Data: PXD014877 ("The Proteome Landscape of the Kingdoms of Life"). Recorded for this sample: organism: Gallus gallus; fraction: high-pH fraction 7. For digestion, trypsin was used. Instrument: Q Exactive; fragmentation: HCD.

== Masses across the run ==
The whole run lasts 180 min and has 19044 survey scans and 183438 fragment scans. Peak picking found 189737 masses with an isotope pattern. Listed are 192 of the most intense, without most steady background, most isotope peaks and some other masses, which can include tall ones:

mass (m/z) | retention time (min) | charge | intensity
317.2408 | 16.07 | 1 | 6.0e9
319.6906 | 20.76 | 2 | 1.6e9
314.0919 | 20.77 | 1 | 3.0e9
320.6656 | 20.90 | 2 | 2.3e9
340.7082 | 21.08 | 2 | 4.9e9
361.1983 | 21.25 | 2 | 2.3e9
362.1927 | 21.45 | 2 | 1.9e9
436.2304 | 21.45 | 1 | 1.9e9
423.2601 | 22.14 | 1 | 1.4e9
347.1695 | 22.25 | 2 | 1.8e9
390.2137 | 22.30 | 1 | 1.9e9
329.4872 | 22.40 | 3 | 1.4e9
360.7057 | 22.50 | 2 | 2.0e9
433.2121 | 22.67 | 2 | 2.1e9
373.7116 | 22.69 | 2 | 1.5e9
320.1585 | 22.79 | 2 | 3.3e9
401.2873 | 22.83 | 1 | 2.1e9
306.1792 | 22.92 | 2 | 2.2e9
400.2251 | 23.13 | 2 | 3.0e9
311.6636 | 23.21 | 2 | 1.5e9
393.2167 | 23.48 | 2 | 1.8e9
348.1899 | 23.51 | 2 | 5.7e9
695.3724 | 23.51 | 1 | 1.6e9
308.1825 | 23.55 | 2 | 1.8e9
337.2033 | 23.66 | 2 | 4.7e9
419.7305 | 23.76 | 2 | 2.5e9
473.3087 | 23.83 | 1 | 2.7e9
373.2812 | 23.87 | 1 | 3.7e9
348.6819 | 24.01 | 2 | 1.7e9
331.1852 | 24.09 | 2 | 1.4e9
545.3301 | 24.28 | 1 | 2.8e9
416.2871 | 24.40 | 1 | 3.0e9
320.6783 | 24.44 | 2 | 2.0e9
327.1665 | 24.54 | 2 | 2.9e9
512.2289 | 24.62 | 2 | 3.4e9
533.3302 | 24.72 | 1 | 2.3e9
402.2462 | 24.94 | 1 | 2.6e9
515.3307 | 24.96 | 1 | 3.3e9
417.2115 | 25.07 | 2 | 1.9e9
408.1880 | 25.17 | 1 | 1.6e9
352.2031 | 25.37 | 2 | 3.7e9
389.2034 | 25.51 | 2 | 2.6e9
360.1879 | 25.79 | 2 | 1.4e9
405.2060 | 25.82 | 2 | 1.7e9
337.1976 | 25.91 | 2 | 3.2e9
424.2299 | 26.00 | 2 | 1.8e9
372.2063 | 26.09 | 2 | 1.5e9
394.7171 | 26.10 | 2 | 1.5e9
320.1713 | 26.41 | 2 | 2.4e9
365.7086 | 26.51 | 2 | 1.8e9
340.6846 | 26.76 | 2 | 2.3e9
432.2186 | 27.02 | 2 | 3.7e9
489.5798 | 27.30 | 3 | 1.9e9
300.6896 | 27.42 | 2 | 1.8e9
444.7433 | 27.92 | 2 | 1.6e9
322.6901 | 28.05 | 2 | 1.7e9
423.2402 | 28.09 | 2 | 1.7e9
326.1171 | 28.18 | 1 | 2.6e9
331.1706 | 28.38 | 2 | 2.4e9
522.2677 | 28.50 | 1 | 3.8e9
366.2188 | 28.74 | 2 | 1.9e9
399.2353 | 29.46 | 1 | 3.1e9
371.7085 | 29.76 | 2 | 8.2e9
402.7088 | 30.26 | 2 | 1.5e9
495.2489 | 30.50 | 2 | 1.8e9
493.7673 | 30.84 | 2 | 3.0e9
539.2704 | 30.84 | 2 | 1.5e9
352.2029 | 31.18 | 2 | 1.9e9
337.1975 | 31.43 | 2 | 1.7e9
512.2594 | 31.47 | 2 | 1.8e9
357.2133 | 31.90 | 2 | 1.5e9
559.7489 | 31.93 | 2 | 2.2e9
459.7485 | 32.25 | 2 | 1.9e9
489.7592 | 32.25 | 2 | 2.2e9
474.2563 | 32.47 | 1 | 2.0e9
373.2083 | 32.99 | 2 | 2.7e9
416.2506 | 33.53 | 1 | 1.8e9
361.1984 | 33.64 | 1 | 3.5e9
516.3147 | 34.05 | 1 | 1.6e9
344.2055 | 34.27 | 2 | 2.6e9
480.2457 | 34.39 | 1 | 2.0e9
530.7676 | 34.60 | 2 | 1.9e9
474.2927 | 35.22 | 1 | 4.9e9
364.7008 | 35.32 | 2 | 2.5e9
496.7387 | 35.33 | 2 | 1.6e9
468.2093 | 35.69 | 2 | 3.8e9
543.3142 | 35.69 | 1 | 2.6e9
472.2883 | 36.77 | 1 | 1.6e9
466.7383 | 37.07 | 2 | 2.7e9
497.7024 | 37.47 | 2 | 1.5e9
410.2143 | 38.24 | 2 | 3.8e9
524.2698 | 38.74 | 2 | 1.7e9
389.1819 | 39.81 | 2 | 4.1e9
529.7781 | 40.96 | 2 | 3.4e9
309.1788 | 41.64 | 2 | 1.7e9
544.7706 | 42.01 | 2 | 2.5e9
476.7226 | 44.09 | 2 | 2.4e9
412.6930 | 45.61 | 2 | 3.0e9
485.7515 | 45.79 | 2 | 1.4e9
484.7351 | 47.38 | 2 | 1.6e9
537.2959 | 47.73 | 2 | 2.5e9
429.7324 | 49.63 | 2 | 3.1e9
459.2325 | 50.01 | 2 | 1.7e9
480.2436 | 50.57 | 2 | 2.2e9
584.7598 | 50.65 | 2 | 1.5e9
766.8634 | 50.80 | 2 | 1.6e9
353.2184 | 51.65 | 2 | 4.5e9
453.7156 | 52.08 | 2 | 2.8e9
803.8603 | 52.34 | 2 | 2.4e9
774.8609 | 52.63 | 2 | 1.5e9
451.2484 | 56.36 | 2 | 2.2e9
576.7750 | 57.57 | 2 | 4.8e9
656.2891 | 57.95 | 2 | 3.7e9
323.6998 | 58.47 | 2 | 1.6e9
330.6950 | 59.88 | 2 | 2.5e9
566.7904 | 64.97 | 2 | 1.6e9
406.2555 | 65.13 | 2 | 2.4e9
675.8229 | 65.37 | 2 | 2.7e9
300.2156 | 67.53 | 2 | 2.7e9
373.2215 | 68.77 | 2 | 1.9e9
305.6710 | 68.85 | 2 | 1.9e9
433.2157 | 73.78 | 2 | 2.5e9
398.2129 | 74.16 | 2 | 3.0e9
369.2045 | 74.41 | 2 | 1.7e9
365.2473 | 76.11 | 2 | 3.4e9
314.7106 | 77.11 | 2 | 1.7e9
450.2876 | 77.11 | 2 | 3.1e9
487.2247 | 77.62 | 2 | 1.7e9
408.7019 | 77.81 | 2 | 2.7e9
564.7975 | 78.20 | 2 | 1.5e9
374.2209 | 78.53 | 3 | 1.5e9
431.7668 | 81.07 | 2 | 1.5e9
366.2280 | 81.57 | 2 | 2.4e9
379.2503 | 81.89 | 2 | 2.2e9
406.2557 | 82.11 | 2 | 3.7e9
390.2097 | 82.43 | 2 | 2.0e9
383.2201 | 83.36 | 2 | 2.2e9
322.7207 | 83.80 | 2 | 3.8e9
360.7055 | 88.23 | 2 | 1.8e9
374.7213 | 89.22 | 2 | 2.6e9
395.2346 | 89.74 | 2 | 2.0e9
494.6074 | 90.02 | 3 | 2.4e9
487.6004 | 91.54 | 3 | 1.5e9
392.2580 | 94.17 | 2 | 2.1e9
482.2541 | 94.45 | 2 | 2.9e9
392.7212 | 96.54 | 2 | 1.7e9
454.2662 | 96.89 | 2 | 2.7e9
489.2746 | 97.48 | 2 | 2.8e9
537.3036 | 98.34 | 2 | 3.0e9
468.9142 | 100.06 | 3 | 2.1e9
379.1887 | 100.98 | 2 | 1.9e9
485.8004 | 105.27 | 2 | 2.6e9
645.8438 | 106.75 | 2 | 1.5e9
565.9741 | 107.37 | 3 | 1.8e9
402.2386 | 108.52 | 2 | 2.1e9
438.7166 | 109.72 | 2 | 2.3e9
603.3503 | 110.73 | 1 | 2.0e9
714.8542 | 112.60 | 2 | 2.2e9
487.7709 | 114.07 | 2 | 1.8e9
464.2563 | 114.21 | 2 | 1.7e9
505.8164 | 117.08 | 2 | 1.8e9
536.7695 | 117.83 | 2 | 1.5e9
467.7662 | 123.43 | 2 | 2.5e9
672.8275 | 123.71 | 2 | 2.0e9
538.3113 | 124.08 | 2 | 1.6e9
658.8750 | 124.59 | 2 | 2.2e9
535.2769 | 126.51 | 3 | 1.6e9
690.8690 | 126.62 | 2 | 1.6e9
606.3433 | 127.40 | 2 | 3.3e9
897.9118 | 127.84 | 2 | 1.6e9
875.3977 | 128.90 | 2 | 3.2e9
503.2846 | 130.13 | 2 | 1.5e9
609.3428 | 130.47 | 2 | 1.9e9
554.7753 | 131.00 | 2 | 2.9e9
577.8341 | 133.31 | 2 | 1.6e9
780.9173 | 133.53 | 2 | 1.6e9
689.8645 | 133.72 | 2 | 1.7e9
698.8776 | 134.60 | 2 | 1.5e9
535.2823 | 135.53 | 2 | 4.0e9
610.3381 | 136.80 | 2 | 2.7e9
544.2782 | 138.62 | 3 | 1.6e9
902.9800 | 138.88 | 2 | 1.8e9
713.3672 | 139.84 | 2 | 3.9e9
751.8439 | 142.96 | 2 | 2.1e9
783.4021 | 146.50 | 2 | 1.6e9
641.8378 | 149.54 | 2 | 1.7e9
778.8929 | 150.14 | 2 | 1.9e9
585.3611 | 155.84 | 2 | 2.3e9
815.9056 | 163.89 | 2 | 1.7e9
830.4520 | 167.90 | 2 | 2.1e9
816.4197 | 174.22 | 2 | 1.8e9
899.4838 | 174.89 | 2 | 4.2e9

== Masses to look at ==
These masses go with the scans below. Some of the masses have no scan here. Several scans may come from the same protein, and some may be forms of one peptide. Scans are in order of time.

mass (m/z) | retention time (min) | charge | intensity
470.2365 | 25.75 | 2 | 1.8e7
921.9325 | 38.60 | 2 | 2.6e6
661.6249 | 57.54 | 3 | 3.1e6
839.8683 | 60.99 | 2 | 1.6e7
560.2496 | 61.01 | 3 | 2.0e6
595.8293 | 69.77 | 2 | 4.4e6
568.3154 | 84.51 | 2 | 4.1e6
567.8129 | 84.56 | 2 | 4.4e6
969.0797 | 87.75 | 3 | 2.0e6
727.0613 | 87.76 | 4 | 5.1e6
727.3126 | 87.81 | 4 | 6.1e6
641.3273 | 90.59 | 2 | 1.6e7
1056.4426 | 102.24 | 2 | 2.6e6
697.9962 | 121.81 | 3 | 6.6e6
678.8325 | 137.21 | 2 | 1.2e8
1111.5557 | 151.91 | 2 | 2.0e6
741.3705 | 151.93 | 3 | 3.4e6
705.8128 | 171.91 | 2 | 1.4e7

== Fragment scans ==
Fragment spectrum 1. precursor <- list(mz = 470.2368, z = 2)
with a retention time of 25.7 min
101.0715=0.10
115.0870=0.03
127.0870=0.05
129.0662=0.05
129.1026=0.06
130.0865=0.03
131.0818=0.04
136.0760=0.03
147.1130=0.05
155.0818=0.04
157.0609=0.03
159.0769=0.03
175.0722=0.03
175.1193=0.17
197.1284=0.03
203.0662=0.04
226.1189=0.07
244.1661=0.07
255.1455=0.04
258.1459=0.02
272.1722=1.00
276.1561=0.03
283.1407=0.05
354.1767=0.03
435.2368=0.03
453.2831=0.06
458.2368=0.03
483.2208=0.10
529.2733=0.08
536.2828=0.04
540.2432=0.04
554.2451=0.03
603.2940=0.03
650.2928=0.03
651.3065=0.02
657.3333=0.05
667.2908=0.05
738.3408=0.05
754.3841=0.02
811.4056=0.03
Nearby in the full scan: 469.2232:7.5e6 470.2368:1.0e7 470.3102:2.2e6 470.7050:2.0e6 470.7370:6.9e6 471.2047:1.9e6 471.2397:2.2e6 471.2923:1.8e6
Matches:
#1 GAGPQAADPR (prob. 99%)
Source protein: Zinc finger CCCH-type containing 8 (ZC3H8, E1C259)
Matched peaks: 272.1722: y(2); 175.1193: y(1); 483.2208: internal PQAAD; 101.0715: a(2); 529.2733: y(5); 226.1189: internal PQ; 657.3333: y(6); 283.1407: b(4); 127.0870: internal GP-28; 129.0662: b(2); 155.0818: internal GP; 255.1455: y(2)-17; 458.2368: y(4); 650.2928: b(8)-18; 354.1767: internal AGPQ; 811.4056: y(8); 754.3841: y(7)

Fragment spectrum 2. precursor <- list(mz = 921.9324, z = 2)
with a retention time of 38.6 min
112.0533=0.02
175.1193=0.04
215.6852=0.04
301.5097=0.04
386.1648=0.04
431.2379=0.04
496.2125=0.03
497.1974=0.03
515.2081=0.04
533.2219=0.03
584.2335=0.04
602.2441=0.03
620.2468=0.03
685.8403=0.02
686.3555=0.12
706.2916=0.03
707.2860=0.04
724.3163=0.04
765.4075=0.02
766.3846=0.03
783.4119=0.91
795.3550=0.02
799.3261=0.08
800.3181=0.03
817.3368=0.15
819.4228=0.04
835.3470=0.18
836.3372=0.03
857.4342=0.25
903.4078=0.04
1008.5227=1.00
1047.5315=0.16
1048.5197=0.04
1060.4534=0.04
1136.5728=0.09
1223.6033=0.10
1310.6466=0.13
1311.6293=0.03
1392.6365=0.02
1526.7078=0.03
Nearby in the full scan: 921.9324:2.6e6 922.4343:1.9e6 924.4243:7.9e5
Matches:
#1 TGGTSESSQPQPPGTGAQR (prob. 99%)
Source protein: Zyxin (ZYX, Q04584)
Matched peaks: 1008.5227: y(10); 783.4119: y(8); 835.3470: b(9); 817.3368: b(9)-18; 1310.6466: y(13); 686.3555: y(7); 1223.6033: y(12); 1136.5728: y(11); 431.2379: y(4); 175.1193: y(1); 1060.4534: b(11); 515.2081: b(6)-18; 386.1648: b(5)-18; 707.2860: b(8); 533.2219: b(6); 766.3846: y(8)-17; 602.2441: b(7)-18; 620.2468: b(7); 1526.7078: y(15); 765.4075: y(8)-18

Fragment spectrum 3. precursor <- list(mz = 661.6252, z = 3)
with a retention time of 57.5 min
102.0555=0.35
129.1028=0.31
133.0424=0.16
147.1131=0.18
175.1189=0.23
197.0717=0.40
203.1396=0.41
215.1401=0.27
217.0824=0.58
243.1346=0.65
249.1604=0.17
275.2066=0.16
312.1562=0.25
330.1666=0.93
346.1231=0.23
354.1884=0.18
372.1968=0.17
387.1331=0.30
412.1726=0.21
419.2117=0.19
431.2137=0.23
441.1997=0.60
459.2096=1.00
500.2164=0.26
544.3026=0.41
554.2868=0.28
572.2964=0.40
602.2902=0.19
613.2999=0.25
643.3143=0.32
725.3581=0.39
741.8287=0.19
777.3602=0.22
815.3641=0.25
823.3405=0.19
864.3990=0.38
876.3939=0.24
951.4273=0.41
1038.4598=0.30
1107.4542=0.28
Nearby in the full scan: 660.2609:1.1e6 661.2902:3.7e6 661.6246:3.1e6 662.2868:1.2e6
Matches:
#1 C[Carbamidomethyl]PEILSDESSSEEDEKK at M+1 (prob. 70%)
#2 C[Carbamidomethyl]PEILSDESSSDEEEKK at M+1 (prob. 30%)
Different peptides fit this precursor.
Source protein: Protein DEK (DEK, A0A8V0Y1P8), if the peptide is right
Matched peaks (first sequence): 951.4273: y(8); 864.3990: y(7); 102.0555: E immonium; 129.1028: y(1)-18; 387.1331: b(3); 1038.4598: y(9); 500.2164: b(4); 815.3641: b(7); 613.2999: b(5); 346.1231: internal SEE; 777.3602: y(6); 741.8287: y(13)(2+); 147.1131: y(1); 275.2066: y(2); 133.0424: a(1)

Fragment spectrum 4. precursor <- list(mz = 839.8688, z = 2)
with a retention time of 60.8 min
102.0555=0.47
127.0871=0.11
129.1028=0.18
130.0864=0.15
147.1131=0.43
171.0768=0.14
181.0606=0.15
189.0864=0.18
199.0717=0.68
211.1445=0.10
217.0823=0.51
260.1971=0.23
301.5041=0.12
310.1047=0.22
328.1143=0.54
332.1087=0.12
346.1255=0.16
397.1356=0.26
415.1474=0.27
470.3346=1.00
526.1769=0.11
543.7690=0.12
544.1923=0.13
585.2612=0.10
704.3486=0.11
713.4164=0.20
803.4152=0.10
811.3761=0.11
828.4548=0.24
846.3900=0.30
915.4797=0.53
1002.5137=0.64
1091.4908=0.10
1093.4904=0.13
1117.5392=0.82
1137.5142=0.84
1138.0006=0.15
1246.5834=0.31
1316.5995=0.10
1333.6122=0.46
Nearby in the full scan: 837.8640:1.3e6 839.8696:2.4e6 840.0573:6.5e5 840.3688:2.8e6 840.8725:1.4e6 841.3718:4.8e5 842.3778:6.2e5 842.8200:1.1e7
Matches:
#1 ESESEDSSDNEPLIK (prob. 99%)
Source protein: Protein DEK (DEK, A0A8V0Y1P8)
Matched peaks: 470.3346: y(4); 1117.5392: y(10); 199.0717: b(2)-18; 1002.5137: y(9); 328.1143: b(3)-18; 915.4797: y(8); 217.0823: b(2); 102.0555: a(1); 1333.6122: y(12); 147.1131: y(1); 1246.5834: y(11); 415.1474: b(4)-18; 828.4548: y(7); 260.1971: y(2); 713.4164: y(6); 129.1028: y(1)-18; 189.0864: a(2); 346.1255: b(3); 130.0864: y(1)-17; 544.1923: b(5)-18; 332.1087: internal SED; 1316.5995: y(12)-17; 211.1445: internal PL

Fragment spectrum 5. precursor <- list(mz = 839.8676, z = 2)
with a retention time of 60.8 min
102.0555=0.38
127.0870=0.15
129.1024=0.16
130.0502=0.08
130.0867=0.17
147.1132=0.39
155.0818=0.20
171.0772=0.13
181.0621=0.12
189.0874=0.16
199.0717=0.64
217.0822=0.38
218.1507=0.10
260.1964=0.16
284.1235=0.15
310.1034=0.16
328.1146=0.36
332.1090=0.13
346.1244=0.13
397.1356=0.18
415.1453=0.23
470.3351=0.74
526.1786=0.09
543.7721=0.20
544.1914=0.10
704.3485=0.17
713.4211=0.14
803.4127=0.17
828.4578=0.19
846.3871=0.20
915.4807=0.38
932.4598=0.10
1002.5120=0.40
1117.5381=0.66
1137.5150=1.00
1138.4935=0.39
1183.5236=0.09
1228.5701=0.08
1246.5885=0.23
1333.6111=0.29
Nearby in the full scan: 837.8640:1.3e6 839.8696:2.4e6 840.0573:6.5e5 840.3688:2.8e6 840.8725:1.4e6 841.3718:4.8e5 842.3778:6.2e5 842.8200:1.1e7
The same precursor as scan 4 and at about the same time. Recurring here: that scan's y(2), y(4), y(6), y(8), y(9), y(10), y(11) and y(12).
Matches:
#1 ESESEDSSDNEPLIK (prob. 99%)
Source protein: Protein DEK (DEK, A0A8V0Y1P8)
Matched peaks: 470.3351: y(4); 1117.5381: y(10); 199.0717: b(2)-18; 1002.5120: y(9); 147.1132: y(1); 915.4807: y(8); 102.0555: a(1); 217.0822: b(2); 328.1146: b(3)-18; 1333.6111: y(12); 415.1453: b(4)-18; 1246.5885: y(11); 130.0867: y(1)-17; 189.0874: a(2); 260.1964: y(2); 129.1024: y(1)-18; 713.4211: y(6); 346.1244: b(3); 332.1090: internal SED; 544.1914: b(5)-18; 1228.5701: y(11)-18

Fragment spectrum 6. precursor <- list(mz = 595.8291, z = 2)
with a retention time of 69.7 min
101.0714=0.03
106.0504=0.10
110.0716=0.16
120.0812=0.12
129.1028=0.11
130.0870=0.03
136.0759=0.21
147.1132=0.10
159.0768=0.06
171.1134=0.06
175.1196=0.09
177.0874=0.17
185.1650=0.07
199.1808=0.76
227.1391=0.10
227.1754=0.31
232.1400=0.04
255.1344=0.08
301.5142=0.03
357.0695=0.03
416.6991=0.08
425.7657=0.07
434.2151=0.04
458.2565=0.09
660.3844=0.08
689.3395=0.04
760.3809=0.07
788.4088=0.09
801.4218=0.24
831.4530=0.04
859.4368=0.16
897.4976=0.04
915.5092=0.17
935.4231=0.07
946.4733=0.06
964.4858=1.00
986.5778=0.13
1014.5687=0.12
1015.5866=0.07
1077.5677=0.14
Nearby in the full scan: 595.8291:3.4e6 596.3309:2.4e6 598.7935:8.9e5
Matches:
#1 LLYNRPGTVAS (prob. 99%)
Source protein: Protein DEK (DEK, A0A8V0Y1P8)
Matched peaks: 964.4858: y(9); 199.1808: a(2); 227.1754: b(2); 801.4218: y(8); 136.0759: Y immonium; 915.5092: b(8); 177.0874: y(2); 1077.5677: y(10); 986.5778: a(9); 1014.5687: b(9); 106.0504: y(1); 458.2565: b(8)(2+); 660.3844: b(5); 171.1134: internal VA; 946.4733: y(9)-18; 159.0768: y(2)-18; 434.2151: internal YNR; 897.4976: b(8)-18

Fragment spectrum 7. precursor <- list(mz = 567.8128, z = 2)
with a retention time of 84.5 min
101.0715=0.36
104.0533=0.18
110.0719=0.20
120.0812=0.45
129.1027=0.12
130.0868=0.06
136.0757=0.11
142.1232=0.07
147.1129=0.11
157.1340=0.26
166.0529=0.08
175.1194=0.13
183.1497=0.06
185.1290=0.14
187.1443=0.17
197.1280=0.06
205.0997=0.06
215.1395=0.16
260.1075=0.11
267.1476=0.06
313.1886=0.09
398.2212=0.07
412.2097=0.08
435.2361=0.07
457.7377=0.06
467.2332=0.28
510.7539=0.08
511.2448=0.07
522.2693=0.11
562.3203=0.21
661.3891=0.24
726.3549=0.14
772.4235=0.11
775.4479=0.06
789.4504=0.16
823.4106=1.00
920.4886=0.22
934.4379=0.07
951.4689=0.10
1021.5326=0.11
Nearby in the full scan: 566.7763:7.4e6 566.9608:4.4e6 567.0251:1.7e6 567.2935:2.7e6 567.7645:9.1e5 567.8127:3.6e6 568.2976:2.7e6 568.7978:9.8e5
Matches:
#1 LTMQVSSLQK (prob. 99%)
Source protein: Protein DEK (DEK, A0A8V0Y1P8)
Matched peaks: 101.0715: Q immonium; 661.3891: y(6); 920.4886: y(8); 562.3203: y(5); 104.0533: M immonium; 187.1443: a(2); 789.4504: y(7); 215.1395: b(2); 129.1027: y(1)-18; 1021.5326: y(9); 772.4235: y(7)-17; 147.1129: y(1); 130.0868: y(1)-17; 197.1280: b(2)-18

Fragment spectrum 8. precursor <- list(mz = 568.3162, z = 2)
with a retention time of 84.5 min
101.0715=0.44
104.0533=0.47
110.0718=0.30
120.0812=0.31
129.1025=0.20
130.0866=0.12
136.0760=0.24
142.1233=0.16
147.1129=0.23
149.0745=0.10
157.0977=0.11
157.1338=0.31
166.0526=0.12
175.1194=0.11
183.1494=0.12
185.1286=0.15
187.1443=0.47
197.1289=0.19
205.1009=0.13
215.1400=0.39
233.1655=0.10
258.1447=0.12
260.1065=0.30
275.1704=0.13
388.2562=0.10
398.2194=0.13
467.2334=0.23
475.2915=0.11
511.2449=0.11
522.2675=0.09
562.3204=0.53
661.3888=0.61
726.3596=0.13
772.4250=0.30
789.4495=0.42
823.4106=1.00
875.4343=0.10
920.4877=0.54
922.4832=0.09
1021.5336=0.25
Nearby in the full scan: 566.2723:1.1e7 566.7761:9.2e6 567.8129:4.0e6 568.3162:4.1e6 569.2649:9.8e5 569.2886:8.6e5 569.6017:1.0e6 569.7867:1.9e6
Matches:
#1 LTMQVSSLQK at M+1 (prob. 99%)
Source protein: Protein DEK (DEK, A0A8V0Y1P8)
Matched peaks: 661.3888: y(6); 920.4877: y(8); 562.3204: y(5); 104.0533: M immonium; 187.1443: a(2); 101.0715: Q immonium; 789.4495: y(7); 215.1400: b(2); 772.4250: y(7)-17; 260.1065: internal MQ; 1021.5336: y(9); 147.1129: y(1); 129.1025: y(1)-18; 197.1289: b(2)-18; 275.1704: y(2); 130.0866: y(1)-17; 258.1447: y(2)-17; 475.2915: y(4); 388.2562: y(3)

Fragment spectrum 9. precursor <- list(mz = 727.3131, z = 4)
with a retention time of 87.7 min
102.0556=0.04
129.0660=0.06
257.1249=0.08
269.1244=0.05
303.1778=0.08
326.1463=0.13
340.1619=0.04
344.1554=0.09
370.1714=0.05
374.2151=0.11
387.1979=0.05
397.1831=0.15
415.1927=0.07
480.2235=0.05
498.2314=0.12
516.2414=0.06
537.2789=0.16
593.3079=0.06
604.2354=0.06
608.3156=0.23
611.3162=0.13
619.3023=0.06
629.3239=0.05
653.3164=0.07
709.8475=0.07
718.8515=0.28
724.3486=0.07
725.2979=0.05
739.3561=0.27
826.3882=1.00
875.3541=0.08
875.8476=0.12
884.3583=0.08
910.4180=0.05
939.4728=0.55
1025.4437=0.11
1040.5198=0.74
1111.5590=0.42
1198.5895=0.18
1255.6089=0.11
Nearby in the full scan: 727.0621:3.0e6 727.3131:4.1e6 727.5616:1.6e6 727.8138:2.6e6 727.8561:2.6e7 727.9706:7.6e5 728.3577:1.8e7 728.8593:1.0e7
Matches:
#1 QHAGDEREDGELEDGEIDDAAYEDVK at M+1 (prob. 60%)
#2 something unlisted (prob. 40%)
Source protein: Zinc finger CCCH-type containing 8 (ZC3H8, E1C259), if the peptide is right
Matched peaks: 875.8476: b(16)-17(2+); 1025.4437: y(9); 884.3583: b(16)(2+); 875.3541: b(16)-18(2+); 724.3486: y(6); 653.3164: y(5); 604.2354: b(11)-17(2+); 910.4180: y(8); 725.2979: b(13)-17(2+); 102.0556: E immonium

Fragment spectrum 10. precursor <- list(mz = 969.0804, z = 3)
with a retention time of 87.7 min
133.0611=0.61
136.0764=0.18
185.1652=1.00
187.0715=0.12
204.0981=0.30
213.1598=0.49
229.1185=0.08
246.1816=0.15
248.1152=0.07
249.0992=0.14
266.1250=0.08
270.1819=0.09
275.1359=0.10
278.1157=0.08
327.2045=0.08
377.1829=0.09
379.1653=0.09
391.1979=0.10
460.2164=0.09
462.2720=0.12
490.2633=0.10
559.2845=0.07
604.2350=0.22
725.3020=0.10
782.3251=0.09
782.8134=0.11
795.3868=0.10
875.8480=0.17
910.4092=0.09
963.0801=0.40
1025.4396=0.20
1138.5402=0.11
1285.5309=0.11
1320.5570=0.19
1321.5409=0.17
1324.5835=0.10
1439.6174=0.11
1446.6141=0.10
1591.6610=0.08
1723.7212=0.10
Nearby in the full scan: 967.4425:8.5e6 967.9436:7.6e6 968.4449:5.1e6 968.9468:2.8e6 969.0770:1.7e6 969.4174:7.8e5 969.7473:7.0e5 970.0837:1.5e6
Matches:
#1 QHAGDEREDGELEDGEIDDAAYEDVK (prob. 90%)
Source protein: Zinc finger CCCH-type containing 8 (ZC3H8, E1C259)
Matched peaks: 963.0801: prec-18(3+); 604.2350: b(11)-17(2+); 1025.4396: y(9); 1320.5570: y(24)(2+); 136.0764: Y immonium; 875.8480: b(16)-17(2+); 246.1816: y(2); 249.0992: b(2)-17; 187.0715: internal GE; 1138.5402: y(10); 782.8134: b(14)-17(2+); 1439.6174: y(13); 725.3020: b(13)-17(2+); 1324.5835: y(12); 795.3868: y(7); 782.3251: b(14)-18(2+); 910.4092: y(8); 266.1250: b(2); 229.1185: internal ID; 248.1152: b(2)-18

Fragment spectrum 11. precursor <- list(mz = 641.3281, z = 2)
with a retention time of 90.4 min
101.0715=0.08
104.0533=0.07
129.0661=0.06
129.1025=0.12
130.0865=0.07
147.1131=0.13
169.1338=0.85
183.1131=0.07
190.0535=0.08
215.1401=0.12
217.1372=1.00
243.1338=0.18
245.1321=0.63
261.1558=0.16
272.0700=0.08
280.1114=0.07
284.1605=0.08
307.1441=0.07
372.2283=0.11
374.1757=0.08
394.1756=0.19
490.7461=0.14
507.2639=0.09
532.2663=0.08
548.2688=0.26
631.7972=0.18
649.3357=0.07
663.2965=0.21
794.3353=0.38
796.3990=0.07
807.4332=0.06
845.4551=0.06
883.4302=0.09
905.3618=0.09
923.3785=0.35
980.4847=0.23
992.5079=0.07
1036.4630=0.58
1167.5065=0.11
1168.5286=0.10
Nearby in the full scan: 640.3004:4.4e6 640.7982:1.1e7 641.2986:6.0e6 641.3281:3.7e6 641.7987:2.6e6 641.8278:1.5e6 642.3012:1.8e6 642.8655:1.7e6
Matches:
#1 ISTPSFYNPQK (prob. 99%)
Source protein: Zyxin (ZYX, Q04584)
Matched peaks: 980.4847: y(8); 490.7461: y(8)(2+); 147.1131: y(1); 129.1025: y(1)-18; 372.2283: y(3); 883.4302: y(7); 284.1605: b(3)-18; 101.0715: Q immonium; 532.2663: y(9)-18(2+); 183.1131: b(2)-18; 130.0865: y(1)-17; 649.3357: y(5); 796.3990: b(7)

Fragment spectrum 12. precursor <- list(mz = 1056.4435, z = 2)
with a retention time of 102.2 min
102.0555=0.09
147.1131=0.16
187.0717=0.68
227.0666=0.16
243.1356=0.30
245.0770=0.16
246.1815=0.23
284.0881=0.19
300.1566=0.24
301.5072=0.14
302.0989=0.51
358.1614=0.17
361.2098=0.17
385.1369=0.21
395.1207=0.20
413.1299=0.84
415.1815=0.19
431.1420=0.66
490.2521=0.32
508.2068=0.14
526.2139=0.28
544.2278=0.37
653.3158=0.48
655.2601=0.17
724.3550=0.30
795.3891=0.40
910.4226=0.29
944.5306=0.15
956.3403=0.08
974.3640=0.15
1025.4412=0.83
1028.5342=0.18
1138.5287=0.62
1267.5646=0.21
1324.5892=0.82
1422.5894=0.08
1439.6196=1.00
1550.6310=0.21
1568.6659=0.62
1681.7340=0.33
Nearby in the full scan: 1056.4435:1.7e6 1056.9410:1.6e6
Against scan 10, this peptide measures about 793.35 Da lighter. Shared peaks include that scan's y(2), y(7), y(8), y(9), y(10), y(12) and y(13).
Matches:
#1 EDGELEDGEIDDAAYEDVK (prob. 99%)
Source protein: Zinc finger CCCH-type containing 8 (ZC3H8, E1C259)
Matched peaks: 1439.6196: y(13); 413.1299: b(4)-18; 1025.4412: y(9); 1324.5892: y(12); 187.0717: internal GE; 431.1420: b(4); 1138.5287: y(10); 1568.6659: y(14); 302.0989: b(3); 653.3158: y(5); 795.3891: y(7); 544.2278: b(5); 1681.7340: y(15); 490.2521: y(4); 724.3550: y(6); 243.1356: internal EL; 910.4226: y(8); 526.2139: b(5)-18; 300.1566: internal GEL; 246.1815: y(2); 1267.5646: y(11); 415.1815: internal DGEL; 284.0881: b(3)-18; 655.2601: b(6)-18; 361.2098: y(3); 358.1614: internal LED; 227.0666: b(2)-18; 245.0770: b(2); 147.1131: y(1); 974.3640: b(9); 102.0555: a(1); 956.3403: b(9)-18; 1422.5894: y(13)-17

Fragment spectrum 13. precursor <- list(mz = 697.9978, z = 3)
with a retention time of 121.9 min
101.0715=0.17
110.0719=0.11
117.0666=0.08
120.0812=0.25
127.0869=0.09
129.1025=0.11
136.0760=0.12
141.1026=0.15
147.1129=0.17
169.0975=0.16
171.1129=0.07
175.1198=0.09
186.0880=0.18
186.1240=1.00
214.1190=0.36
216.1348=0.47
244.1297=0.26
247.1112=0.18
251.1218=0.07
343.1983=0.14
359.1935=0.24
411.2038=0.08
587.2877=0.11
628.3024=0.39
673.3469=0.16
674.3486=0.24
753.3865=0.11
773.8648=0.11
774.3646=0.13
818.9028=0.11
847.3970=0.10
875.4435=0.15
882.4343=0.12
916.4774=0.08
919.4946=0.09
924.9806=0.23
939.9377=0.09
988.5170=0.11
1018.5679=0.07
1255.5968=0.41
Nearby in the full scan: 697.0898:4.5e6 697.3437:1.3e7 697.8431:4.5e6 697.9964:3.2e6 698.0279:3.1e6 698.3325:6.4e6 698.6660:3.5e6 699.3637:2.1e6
Matches:
#1 NVGQFSGFPFEK[Carbamidomethyl]GSDQYK (prob. 35%)
#2 something unlisted (prob. 65%)
Source protein: Protein DEK (DEK, A0A8V0Y1P8), if the peptide is right
Matched peaks: 186.1240: a(2); 1255.5968: y(10); 628.3024: y(10)(2+); 214.1190: b(2); 120.0812: F immonium; 186.0880: internal GQ; 147.1129: y(1); 101.0715: Q immonium; 774.3646: y(13)(2+) isotope; 136.0760: Y immonium; 882.4343: y(7); 129.1025: y(1)-18; 773.8648: y(13)(2+); 847.3970: y(14)(2+); 939.9377: y(16)(2+)

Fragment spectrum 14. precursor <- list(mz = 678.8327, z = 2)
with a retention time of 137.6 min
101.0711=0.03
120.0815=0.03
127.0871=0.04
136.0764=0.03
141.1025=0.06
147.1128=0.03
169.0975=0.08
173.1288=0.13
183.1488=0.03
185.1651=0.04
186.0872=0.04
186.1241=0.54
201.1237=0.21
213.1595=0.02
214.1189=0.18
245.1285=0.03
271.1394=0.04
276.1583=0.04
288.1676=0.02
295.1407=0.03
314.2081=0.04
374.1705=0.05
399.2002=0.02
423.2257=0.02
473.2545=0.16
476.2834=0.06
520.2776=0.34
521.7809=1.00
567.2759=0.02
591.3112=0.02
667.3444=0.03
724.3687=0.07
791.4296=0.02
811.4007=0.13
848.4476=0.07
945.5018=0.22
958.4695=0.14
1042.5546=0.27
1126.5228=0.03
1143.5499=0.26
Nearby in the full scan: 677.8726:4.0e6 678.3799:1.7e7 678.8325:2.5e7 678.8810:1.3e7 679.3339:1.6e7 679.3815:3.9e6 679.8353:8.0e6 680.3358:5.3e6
Matches:
#1 NVGQFSGFPFEK (prob. 99%)
Source protein: Protein DEK (DEK, A0A8V0Y1P8)
Matched peaks: 186.1241: a(2); 520.2776: y(4); 1143.5499: y(10); 214.1189: b(2); 958.4695: y(8); 811.4007: y(7); 724.3687: y(6); 374.1705: internal PFE; 271.1394: b(3); 276.1583: y(2); 186.0872: internal GQ; 120.0815: F immonium; 667.3444: y(5); 1126.5228: y(10)-17; 147.1128: y(1); 101.0711: Q immonium; 245.1285: internal FP; 399.2002: b(4); 423.2257: y(3)
Probable co-eluting peptide: SLLPPGSIDSLTR (2+, m/z 678.38): 201.1237: b(2); 314.2081: b(3); 476.2834: y(4); 591.3112: y(5); 791.4296: y(7); 848.4476: y(8); 945.5018: y(9); 1042.5546: y(10)

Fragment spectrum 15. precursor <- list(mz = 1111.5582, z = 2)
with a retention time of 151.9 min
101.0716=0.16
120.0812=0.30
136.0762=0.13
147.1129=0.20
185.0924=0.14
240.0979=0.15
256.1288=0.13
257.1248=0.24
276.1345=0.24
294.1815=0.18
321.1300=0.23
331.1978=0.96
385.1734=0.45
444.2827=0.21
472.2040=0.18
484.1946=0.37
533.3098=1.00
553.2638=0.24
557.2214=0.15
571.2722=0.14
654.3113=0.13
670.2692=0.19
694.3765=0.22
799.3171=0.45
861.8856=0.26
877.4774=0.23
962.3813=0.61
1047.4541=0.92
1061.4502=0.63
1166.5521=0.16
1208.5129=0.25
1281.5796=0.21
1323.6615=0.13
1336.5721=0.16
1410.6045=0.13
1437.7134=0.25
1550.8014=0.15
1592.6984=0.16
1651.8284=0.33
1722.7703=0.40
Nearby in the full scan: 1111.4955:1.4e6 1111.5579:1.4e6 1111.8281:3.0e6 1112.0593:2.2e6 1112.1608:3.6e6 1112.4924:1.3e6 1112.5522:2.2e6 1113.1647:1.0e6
Matches:
#1 PSAESVTLNDC[Carbamidomethyl]LQLSYLPSK (prob. 99%)
Source protein: WD repeat-containing protein 11 (WDR11, A0A8V0X592)
Matched peaks: 331.1978: y(3); 385.1734: b(4); 1651.8284: y(14); 1437.7134: y(12); 553.2638: b(6)-18; 694.3765: y(6); 444.2827: y(4); 147.1129: y(1); 472.2040: b(5); 101.0716: Q immonium; 1550.8014: y(13); 571.2722: b(6); 185.0924: b(2); 256.1288: b(3); 654.3113: b(7)-18; 1323.6615: y(11); 136.0762: Y immonium

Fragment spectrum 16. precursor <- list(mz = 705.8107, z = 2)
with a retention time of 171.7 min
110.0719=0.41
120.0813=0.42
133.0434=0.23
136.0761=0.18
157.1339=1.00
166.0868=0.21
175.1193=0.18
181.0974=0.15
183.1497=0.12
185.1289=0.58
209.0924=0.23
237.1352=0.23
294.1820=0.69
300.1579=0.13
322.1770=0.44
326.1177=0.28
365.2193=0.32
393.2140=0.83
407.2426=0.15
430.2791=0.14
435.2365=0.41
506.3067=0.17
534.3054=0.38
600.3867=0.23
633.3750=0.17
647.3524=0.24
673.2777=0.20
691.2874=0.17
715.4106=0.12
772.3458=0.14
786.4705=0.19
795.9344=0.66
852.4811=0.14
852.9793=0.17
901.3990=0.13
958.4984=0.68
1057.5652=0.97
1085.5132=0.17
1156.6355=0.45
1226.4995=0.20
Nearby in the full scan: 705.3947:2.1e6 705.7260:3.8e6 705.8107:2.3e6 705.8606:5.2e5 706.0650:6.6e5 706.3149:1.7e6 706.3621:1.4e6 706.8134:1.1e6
Matches:
#1 ALDC[Carbamidomethyl]LFHVEC[Carbamidomethyl]F (prob. 99%)
Source protein: Zyxin (ZYX, Q04584)
Matched peaks: 157.1339: a(2); 185.1289: b(2); 120.0813: F immonium; 110.0719: H immonium; 326.1177: y(2); 133.0434: C(cam) immonium; 166.0868: y(1); 673.2777: y(5)-18; 1226.4995: y(9); 1085.5132: b(9); 691.2874: y(5); 300.1579: b(3)

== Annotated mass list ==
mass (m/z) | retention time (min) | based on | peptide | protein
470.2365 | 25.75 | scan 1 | GAGPQAADPR | ZC3H8
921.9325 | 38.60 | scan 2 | TGGTSESSQPQPPGTGAQR | ZYX
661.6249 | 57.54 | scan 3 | C[Carbamidomethyl]PEILSDESSSEEDEKK at M+1 (uncertain) | DEK, if the peptide is right
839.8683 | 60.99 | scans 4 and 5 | ESESEDSSDNEPLIK | DEK
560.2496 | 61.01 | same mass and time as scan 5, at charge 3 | ESESEDSSDNEPLIK | DEK
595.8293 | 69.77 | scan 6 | LLYNRPGTVAS | DEK
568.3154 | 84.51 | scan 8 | LTMQVSSLQK at M+1 | DEK
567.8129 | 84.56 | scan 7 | LTMQVSSLQK | DEK
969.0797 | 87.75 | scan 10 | QHAGDEREDGELEDGEIDDAAYEDVK | ZC3H8
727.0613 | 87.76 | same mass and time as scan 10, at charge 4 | QHAGDEREDGELEDGEIDDAAYEDVK | ZC3H8
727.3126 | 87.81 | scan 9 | QHAGDEREDGELEDGEIDDAAYEDVK at M+1 (uncertain) | ZC3H8, if the peptide is right
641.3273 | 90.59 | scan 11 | ISTPSFYNPQK | ZYX
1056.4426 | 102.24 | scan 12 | EDGELEDGEIDDAAYEDVK | ZC3H8
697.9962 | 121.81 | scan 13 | NVGQFSGFPFEK[Carbamidomethyl]GSDQYK (only a guess) | DEK, if the peptide is right
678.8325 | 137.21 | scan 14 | NVGQFSGFPFEK | DEK
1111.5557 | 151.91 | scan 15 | PSAESVTLNDC[Carbamidomethyl]LQLSYLPSK | WDR11
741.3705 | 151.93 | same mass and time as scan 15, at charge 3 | PSAESVTLNDC[Carbamidomethyl]LQLSYLPSK | WDR11
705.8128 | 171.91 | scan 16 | ALDC[Carbamidomethyl]LFHVEC[Carbamidomethyl]F | ZYX

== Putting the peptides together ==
- Scans 1, 10 and 12: 3 peptides of Zinc finger CCCH-type containing 8 (ZC3H8, E1C259). These scans cover residues 25-50 and 765-774 of its 1206 residues. Scan 9 may belong here too.
- Scans 2, 11 and 16: 3 peptides of Zyxin (ZYX, Q04584). These scans cover residues 19-29, 46-64 and 368-378 of its 542 residues.
- Scans 4, 5, 6, 7, 8 and 14: 4 peptides of Protein DEK (DEK, A0A8V0Y1P8). These scans cover residues 63-72, 109-119, 123-134 and 294-308 of its 566 residues. Scans 3 and 13 may belong here too.